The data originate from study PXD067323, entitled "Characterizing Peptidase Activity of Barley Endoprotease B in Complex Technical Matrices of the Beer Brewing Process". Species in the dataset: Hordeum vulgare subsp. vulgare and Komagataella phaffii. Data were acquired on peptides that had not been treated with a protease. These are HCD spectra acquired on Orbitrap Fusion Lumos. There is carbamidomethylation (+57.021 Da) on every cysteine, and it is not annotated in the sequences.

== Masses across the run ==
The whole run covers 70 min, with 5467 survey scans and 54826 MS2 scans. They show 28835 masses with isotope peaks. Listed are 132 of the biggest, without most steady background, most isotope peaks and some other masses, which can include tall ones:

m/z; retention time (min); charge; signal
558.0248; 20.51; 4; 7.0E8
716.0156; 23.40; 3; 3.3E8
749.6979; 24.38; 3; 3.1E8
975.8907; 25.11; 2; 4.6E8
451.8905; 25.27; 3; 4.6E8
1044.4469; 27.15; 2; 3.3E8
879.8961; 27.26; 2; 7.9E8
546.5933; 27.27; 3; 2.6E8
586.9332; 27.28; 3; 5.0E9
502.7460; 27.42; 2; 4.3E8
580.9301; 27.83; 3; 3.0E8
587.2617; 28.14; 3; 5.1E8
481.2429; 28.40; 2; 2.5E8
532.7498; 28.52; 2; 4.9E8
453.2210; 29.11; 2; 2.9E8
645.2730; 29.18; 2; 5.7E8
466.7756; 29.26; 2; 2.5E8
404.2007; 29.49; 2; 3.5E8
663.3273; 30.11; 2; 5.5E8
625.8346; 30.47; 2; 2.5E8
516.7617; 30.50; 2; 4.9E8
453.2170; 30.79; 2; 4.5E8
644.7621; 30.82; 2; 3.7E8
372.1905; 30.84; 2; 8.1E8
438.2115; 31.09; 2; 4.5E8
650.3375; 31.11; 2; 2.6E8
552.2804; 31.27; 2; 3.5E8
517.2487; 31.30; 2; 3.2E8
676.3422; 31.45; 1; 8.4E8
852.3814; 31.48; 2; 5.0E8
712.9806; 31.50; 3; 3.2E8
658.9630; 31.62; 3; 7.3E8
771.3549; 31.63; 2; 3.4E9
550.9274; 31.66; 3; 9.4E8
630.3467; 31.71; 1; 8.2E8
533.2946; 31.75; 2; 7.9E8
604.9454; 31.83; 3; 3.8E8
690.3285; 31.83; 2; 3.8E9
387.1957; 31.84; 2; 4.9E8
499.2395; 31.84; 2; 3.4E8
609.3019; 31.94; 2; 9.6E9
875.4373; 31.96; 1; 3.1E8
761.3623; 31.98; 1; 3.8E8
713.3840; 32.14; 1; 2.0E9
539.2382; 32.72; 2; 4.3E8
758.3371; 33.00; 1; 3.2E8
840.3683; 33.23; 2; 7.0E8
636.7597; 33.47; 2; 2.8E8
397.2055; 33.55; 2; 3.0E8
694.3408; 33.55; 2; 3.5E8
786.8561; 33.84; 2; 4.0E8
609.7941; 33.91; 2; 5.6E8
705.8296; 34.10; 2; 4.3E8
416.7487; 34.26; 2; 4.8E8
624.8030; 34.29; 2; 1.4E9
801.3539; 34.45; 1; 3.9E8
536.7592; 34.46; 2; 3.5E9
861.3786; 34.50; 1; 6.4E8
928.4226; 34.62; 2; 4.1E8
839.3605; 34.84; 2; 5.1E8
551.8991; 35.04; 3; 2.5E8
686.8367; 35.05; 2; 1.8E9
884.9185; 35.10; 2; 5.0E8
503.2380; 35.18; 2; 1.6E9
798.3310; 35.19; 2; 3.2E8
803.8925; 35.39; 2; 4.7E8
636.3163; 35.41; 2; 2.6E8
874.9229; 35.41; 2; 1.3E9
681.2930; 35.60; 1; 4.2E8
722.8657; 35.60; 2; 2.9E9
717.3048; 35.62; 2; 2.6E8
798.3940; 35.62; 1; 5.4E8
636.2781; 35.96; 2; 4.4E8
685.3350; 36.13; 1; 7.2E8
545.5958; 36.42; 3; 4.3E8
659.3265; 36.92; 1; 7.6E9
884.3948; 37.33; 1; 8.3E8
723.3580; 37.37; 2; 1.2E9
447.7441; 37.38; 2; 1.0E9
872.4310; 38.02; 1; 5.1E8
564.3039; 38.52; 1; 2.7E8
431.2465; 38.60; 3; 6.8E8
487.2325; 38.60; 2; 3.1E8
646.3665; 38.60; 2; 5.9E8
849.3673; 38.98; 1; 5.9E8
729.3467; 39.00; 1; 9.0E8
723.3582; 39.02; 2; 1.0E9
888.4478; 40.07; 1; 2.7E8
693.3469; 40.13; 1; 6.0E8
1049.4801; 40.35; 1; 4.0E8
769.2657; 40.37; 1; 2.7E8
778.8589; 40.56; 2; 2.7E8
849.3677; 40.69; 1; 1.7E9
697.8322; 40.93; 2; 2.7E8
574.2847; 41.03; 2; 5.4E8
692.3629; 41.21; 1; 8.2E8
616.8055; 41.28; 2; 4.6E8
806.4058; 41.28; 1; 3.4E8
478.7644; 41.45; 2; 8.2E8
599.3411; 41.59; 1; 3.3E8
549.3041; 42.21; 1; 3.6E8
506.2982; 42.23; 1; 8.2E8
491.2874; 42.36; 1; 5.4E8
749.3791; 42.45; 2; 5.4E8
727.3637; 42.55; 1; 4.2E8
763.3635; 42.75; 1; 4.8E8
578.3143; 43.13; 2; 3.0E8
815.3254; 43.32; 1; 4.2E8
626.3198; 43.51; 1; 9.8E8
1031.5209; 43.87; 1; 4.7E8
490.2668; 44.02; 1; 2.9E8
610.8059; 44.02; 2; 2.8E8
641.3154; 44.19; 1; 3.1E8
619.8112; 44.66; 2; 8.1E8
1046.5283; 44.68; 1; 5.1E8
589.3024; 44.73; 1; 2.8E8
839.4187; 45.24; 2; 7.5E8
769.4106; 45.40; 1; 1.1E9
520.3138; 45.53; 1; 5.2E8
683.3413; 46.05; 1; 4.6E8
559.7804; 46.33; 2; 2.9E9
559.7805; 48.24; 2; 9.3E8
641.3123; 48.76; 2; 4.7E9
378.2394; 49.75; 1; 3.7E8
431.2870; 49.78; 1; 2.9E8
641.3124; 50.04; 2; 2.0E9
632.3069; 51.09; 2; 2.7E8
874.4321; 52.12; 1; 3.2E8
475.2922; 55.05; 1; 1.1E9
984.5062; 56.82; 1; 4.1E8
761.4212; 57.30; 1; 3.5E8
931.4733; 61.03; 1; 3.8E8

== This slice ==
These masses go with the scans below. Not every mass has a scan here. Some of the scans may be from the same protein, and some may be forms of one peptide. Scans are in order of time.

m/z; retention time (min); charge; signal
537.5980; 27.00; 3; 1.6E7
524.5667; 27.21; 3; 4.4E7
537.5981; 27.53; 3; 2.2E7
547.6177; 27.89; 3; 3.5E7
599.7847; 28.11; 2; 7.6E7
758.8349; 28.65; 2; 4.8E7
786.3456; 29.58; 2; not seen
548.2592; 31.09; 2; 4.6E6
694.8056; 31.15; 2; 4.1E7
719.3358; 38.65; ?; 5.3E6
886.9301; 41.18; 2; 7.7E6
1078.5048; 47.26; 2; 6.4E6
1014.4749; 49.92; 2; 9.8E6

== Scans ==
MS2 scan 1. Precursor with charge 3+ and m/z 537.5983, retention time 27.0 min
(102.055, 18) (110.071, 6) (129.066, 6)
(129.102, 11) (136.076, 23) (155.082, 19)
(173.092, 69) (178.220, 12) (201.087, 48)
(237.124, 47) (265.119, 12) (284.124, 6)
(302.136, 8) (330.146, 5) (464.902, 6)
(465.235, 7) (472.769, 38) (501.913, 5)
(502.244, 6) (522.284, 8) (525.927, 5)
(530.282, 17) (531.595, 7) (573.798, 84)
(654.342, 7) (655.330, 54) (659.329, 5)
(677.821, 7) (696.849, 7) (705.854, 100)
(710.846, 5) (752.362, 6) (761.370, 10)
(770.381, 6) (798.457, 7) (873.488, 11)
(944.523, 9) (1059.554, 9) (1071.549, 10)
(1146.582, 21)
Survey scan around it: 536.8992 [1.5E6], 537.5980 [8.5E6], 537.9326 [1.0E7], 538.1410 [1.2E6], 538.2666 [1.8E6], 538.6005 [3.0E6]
Top hit: AETYSDAGARTKAGGVG (prob. 0.90)
Protein: Predicted protein (LOC123411107, F2DNE8, Hordeum vulgare)
Peak labels: 102.055: Imm-E, 129.066: internal AG, 136.076: Imm-Y, 173.092: a2, 201.087: b2, 237.124: internal TY-CO, 265.119: internal TY, 284.124: b3-H2O, 302.136: b3, 472.769: y11 2+, 530.282: y12 2+, 531.595: p-H2O 3+, 573.798: y13 2+, 655.330: y14 2+, 696.849: y15-H2O 2+, 705.854: y15 2+, 761.370: y16-H2O 2+, 770.381: y16 2+, 798.457: y9-H2O, 873.488: y10, 944.523: y11, 1059.554: y12, 1146.582: y13

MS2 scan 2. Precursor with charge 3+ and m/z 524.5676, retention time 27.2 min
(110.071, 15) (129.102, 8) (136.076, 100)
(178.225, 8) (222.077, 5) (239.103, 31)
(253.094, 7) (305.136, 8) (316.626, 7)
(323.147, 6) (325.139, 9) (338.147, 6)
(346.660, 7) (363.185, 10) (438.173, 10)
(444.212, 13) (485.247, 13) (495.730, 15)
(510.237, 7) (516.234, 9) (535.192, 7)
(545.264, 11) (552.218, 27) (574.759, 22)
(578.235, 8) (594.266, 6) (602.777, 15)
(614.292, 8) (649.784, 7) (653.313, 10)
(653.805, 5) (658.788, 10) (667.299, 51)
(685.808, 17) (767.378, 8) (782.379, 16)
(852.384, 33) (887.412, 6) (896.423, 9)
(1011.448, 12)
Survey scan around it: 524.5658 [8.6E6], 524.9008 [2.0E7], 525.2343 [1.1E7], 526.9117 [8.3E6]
Top hit: GQHDNPANRVDEYG (prob. 0.99)
Protein: Predicted protein (F2E754, Hordeum vulgare)
Peak labels: 110.071: Imm-H, 136.076: Imm-Y, 239.103: y2, 253.094: internal HD, 305.136: b3-H2O, 316.626: b6-NH3 2+, 323.147: b3, 325.139: b6 2+, 438.173: b4, 485.247: internal NRVD, 495.730: b9 2+, 535.192: b5-NH3, 545.264: b10 2+, 552.218: b5, 594.266: b11-NH3 2+, 602.777: b11 2+, 658.788: b12-NH3 2+, 667.299: b12 2+, 852.384: y7

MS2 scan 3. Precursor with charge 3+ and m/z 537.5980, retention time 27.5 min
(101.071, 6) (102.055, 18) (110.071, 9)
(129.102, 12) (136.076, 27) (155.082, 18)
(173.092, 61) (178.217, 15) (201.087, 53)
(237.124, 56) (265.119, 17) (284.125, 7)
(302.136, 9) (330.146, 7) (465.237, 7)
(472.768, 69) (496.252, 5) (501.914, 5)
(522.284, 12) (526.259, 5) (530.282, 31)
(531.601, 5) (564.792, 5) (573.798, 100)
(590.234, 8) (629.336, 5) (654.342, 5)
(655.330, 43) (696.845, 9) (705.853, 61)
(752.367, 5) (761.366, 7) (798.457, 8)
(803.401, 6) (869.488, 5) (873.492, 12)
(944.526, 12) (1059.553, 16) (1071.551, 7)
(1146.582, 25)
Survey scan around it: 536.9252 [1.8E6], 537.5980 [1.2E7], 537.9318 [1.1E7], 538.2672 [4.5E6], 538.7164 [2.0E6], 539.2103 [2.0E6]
The same precursor as scan 1. Shared peaks include that scan's y11, y11 2+, y12, y12 2+, y13, y13 2+, y14 2+ and y15 2+.
Top hit: AETYSDAGARTKAGGVG (prob. 0.90)
Protein: Predicted protein (LOC123411107, F2DNE8, Hordeum vulgare)
Peak labels: 102.055: Imm-E, 136.076: Imm-Y, 173.092: a2, 201.087: b2, 237.124: internal TY-CO, 265.119: internal TY, 284.125: b3-H2O, 302.136: b3, 472.768: y11 2+, 530.282: y12 2+, 564.792: y13-H2O 2+, 573.798: y13 2+, 655.330: y14 2+, 696.845: y15-H2O 2+, 705.853: y15 2+, 761.366: y16-H2O 2+, 798.457: y9-H2O, 873.492: y10, 944.526: y11, 1059.553: y12, 1146.582: y13

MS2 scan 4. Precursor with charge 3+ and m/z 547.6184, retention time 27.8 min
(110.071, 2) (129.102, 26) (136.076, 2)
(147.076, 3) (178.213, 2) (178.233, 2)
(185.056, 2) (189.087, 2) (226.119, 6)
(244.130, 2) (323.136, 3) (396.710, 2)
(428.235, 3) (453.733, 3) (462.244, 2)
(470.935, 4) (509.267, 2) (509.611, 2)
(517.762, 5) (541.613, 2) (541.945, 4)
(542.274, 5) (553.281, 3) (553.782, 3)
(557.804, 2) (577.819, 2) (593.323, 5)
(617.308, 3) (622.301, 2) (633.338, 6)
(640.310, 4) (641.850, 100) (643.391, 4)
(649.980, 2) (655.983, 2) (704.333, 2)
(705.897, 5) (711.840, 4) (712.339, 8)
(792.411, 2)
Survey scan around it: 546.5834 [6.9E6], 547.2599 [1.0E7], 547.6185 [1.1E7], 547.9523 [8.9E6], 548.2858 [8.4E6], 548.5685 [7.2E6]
Top hit: DDKPAAREDAARVVQ (prob. 0.90)
Protein: Predicted protein (LOC123411107, F2DNE8, Hordeum vulgare)
Peak labels: 147.076: y1, 244.130: internal DK, 428.235: y12 3+, 470.935: y13 3+, 541.613: p-H2O 3+, 541.945: p-NH3 3+, 557.804: y10 2+, 593.323: y11 2+, 633.338: y12-NH3 2+, 640.310: b12-NH3 2+, 641.850: y12 2+, 643.391: y6, 705.897: y13 2+

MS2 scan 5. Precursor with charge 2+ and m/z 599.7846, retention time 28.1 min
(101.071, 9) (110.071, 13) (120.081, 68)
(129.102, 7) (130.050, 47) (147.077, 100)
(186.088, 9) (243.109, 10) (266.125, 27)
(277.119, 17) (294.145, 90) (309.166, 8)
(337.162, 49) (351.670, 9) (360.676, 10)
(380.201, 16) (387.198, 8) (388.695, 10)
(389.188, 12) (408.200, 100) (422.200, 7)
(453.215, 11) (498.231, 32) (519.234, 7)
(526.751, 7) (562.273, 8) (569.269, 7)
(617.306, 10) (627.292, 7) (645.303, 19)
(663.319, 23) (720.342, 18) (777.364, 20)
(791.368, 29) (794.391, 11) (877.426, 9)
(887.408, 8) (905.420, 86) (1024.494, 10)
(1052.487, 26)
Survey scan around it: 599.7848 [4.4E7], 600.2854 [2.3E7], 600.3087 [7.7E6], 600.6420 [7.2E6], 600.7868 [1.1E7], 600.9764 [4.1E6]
Top hit: GAHAAPGTGGQFQ (prob. 0.99)
Protein: Predicted protein (F2E754, Hordeum vulgare)
Peak labels: 101.071: a2, 110.071: Imm-H, 120.081: Imm-F, 130.050: y1-NH3, 147.077: y1, 186.088: internal GQ, 243.109: internal GGQ, 266.125: b3, 277.119: y2-NH3, 294.145: y2, 309.166: a4, 337.162: b4, 351.670: b9-H2O 2+, 360.676: b9 2+, 389.188: b10 2+, 408.200: b5, 422.200: y3, 453.215: b11 2+, 498.231: internal PGTGGQ, 526.751: b12 2+, 562.273: b7, 663.319: b8, 720.342: b9, 777.364: b10, 791.368: y8, 877.426: a11, 887.408: b11-H2O, 905.420: b11, 1024.494: a12, 1052.487: b12

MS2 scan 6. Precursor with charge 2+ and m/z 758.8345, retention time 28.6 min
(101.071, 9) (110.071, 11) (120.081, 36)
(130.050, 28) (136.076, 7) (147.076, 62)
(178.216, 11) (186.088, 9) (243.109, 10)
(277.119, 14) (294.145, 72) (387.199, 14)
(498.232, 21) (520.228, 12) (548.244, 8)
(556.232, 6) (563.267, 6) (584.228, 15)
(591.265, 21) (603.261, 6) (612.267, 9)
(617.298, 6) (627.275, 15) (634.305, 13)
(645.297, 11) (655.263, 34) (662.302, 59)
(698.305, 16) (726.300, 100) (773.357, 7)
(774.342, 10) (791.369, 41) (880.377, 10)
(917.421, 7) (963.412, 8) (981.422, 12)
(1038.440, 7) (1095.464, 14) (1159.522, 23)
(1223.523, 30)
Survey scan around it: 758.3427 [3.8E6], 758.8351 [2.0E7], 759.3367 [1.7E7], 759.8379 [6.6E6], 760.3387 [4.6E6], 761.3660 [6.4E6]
Relative to scan 5, the neutral mass is about 318.10 Da heavier. The peaks in common include that scan's y1, y2 and y8. Moved by the same mass: scan 5's b3 to 584.228 (b7 here), b4 to 655.263 (b8 here), b5 to 726.300 (b9 here), b7 to 880.377 (b11 here), b8 to 981.422 (b12 here).
Top hit: GGM(ox)GGAHAAPGTGGQFQ (prob. 0.98)
Protein: Predicted protein (F2E754, Hordeum vulgare)
Peak labels: 101.071: Imm-Q, 110.071: Imm-H, 120.081: Imm-F, 130.050: y1-NH3, 147.076: y1, 186.088: internal GQ, 243.109: internal GGQ, 277.119: y2-NH3, 294.145: y2, 498.232: internal PGTGGQ, 520.228: b7-CH4SO, 556.232: a7, 584.228: b7, 591.265: b8-CH4SO, 603.261: b15-H2O 2+, 612.267: b15 2+, 655.263: b8, 662.302: b9-CH4SO, 698.305: a9, 726.300: b9, 773.357: y8-H2O, 774.342: y8-NH3, 791.369: y8, 880.377: b11, 917.421: b12-CH4SO, 963.412: b12-H2O, 981.422: b12, 1038.440: b13, 1095.464: b14, 1159.522: b15-CH4SO, 1223.523: b15

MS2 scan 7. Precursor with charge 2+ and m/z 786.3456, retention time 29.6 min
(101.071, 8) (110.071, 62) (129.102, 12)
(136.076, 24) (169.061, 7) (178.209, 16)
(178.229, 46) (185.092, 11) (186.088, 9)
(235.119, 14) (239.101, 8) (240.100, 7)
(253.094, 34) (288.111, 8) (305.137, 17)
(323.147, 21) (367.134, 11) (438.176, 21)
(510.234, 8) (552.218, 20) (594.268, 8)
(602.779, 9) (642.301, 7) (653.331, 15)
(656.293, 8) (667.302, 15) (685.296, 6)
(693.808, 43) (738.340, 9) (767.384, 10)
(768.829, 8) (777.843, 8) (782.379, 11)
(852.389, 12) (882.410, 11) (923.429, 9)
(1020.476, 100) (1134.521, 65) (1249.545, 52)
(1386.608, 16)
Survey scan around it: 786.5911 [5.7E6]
Same neutral mass as scan 2, at another charge, but 2 min later. Recurring here: that scan's b3, b4, b5, b11 2+, b12 2+, y2 and y7.
Top hit: GQHDNPANRVDEYG (prob. 0.99)
Protein: Predicted protein (F2E754, Hordeum vulgare)
Peak labels: 101.071: Imm-Q, 110.071: Imm-H, 136.076: Imm-Y, 169.061: b2-NH3, 186.088: b2, 239.101: y2, 253.094: internal HD, 305.137: b3-H2O, 323.147: b3, 367.134: internal HDN, 438.176: b4, 552.218: b5, 594.268: b11-NH3 2+, 602.779: b11 2+, 667.302: b12 2+, 685.296: y12-NH3 2+, 693.808: y12 2+, 738.340: y6, 777.843: p-NH3 2+, 852.389: y7, 923.429: y8, 1020.476: y9, 1134.521: y10, 1249.545: y11, 1386.608: y12

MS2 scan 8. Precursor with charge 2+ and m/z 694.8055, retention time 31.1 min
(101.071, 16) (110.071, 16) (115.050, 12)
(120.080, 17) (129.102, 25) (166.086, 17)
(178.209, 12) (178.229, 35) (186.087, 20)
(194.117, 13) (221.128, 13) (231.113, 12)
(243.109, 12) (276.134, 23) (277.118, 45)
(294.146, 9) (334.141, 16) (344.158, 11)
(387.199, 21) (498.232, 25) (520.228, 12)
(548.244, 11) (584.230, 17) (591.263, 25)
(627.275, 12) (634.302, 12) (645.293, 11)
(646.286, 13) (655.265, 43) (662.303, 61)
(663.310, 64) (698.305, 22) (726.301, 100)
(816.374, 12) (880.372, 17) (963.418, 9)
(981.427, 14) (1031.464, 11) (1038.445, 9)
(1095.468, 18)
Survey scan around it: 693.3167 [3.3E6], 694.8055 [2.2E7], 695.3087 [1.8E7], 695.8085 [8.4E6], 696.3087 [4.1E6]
Against scan 6, this peptide measures about 128.06 Da lighter. Shared peaks include scan 6's b7, b8, b9, b11, b12, b13 and b14. Shifted by that mass, divided by the ion's charge: scan 6's b15 2+ to 548.244 (b14 2+ here), y2 to 166.086 (y1 here), y8 to 663.310 (y7 here).
Top hit: GGM(ox)GGAHAAPGTGGQF (prob. 0.98)
Protein: Predicted protein (F2E754, Hordeum vulgare)
Peak labels: 101.071: Imm-Q, 110.071: Imm-H, 115.050: b2, 120.080: Imm-F, 166.086: y1, 186.087: internal GQ, 243.109: internal GGQ, 276.134: y2-H2O, 277.118: y2-NH3, 294.146: y2, 334.141: y3-NH3, 344.158: internal TGGQ, 498.232: y11-H2O 2+, 520.228: b7-CH4SO, 548.244: b14 2+, 584.230: b7, 591.263: b8-CH4SO, 645.293: y7-H2O, 646.286: y7-NH3, 655.265: b8, 662.303: b9-CH4SO, 663.310: y7, 698.305: a9, 726.301: b9, 816.374: b11-CH4SO, 880.372: b11, 963.418: b12-H2O, 981.427: b12, 1031.464: b14-CH4SO, 1038.445: b13, 1095.468: b14

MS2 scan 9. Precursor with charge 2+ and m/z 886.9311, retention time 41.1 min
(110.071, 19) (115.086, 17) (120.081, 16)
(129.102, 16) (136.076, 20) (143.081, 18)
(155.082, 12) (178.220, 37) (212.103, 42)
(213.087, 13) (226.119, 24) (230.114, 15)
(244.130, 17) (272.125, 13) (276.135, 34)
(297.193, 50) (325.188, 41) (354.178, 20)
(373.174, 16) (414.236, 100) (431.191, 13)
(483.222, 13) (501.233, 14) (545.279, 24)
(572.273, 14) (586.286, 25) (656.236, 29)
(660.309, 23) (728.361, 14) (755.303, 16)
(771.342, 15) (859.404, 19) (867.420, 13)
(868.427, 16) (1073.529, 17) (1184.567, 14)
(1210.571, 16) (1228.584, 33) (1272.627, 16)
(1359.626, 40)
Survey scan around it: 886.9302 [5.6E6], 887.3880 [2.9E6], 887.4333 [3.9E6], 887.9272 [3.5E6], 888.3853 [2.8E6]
Top hit: AAETQAQGEDKVMPGGLA (prob. 0.90)
Protein: Predicted protein (LOC123411107, F2DNE8, Hordeum vulgare)
Peak labels: 115.086: a2, 143.081: b2, 155.082: internal PG, 212.103: internal PGG, 230.114: internal TQ, 244.130: a3, 272.125: b3, 325.188: internal PGGL, 373.174: b4, 414.236: y5, 483.222: b5-H2O, 501.233: b5, 545.279: y6, 572.273: b6, 1073.529: y11, 1184.567: y12-NH3, 1210.571: b12-H2O, 1228.584: b12, 1272.627: y13, 1359.626: b13

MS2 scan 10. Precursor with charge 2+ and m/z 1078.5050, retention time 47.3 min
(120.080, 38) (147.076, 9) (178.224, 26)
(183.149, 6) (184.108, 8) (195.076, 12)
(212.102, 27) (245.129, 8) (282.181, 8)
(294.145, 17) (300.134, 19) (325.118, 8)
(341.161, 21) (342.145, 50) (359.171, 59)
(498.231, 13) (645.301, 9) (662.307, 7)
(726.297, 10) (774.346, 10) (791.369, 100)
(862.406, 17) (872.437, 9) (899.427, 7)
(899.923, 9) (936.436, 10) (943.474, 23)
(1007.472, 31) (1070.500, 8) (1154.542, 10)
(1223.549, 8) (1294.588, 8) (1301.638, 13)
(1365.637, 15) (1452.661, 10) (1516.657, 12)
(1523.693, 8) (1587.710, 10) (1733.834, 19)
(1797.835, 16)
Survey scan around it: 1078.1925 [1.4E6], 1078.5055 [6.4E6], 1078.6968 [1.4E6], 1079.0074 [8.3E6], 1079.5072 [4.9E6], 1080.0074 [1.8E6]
Relative to scan 6, the neutral mass is about 639.34 Da heavier. The peaks in common include that scan's y1, y2 and y8. Moved by the same mass: that scan's b8 to 1294.588 (b14 here), b9 to 1365.637 (b15 here).
Top hit: NPFPLAGGM(ox)GGAHAAPGTGGQFQ (prob. 0.90)
Protein: Predicted protein (F2E754, Hordeum vulgare)
Peak labels: 120.080: Imm-F, 147.076: y1, 184.108: a2, 195.076: b2-NH3, 212.102: b2, 245.129: internal PF, 282.181: internal PLA, 294.145: y2, 341.161: b3-H2O, 342.145: b3-NH3, 359.171: b3, 498.231: internal PGTGGQ, 774.346: y8-NH3, 791.369: y8, 862.406: y9, 899.427: y20 2+, 899.923: y20 2+ isotope, 1070.500: y11, 1294.588: b14, 1301.638: b15-CH4SO, 1365.637: b15, 1452.661: y17-CH4SO, 1516.657: y17, 1523.693: y18-CH4SO, 1587.710: y18, 1733.834: y20-CH4SO, 1797.835: y20

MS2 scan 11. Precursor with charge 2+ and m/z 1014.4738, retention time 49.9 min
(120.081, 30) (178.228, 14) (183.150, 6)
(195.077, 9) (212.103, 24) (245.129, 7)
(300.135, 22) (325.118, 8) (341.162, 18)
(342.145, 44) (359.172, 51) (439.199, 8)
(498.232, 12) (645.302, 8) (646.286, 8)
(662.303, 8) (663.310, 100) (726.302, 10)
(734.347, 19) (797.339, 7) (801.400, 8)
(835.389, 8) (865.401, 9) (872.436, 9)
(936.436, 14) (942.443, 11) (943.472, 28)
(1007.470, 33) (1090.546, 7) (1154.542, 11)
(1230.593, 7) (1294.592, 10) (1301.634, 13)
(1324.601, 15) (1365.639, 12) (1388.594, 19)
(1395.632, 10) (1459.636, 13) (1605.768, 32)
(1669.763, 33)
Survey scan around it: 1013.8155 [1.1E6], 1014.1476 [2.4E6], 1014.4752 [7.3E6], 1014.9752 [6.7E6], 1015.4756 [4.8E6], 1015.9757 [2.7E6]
Against scan 10, this peptide measures about 128.06 Da lighter. Recurring here: scan 10's b2, b3, b14 and b15. Shifted by that mass: that scan's y8 to 663.310 (y7 here), y9 to 734.347 (y8 here), y11 to 942.443 (y10 here), y17 to 1388.594 (y16 here), y18 to 1459.636 (y17 here).
Top hit: NPFPLAGGM(ox)GGAHAAPGTGGQF (prob. 0.90)
Protein: Predicted protein (F2E754, Hordeum vulgare)
Peak labels: 120.081: Imm-F, 195.077: b2-NH3, 212.103: b2, 245.129: internal PF, 341.162: b3-H2O, 342.145: b3-NH3, 359.172: b3, 439.199: b4-NH3, 498.232: internal PGTGGQ, 645.302: y7-H2O, 646.286: y7-NH3, 663.310: y7, 734.347: y8, 835.389: y19 2+, 942.443: y10, 1294.592: b14, 1301.634: b15-CH4SO, 1324.601: y16-CH4SO, 1365.639: b15, 1388.594: y16, 1395.632: y17-CH4SO, 1459.636: y17, 1605.768: y19-CH4SO, 1669.763: y19

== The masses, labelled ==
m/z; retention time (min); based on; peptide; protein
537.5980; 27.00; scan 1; AETYSDAGARTKAGGVG; Predicted protein (F2DNE8)
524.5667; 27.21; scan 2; GQHDNPANRVDEYG; Predicted protein (F2E754)
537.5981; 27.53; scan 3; AETYSDAGARTKAGGVG; Predicted protein (F2DNE8)
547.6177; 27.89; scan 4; DDKPAAREDAARVVQ; Predicted protein (F2DNE8)
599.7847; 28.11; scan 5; GAHAAPGTGGQFQ; Predicted protein (F2E754)
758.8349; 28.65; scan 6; GGM(ox)GGAHAAPGTGGQFQ; Predicted protein (F2E754)
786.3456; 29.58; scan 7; GQHDNPANRVDEYG; Predicted protein (F2E754)
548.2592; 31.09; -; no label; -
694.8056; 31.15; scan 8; GGM(ox)GGAHAAPGTGGQF; Predicted protein (F2E754)
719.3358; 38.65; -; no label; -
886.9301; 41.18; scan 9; AAETQAQGEDKVMPGGLA; Predicted protein (F2DNE8)
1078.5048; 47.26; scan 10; NPFPLAGGM(ox)GGAHAAPGTGGQFQ; Predicted protein (F2E754)
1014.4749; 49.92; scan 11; NPFPLAGGM(ox)GGAHAAPGTGGQF; Predicted protein (F2E754)

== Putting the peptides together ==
- Scans 1, 3, 4 and 9: 3 peptides of Predicted protein (LOC123411107, F2DNE8, Hordeum vulgare). These scans cover residues 174-191 and 226-257 of its 274 residues.
- Scans 2, 5, 6, 7, 8, 10 and 11: 6 peptides of Predicted protein (F2E754, Hordeum vulgare). These scans cover residues 48-84 of its 189 residues.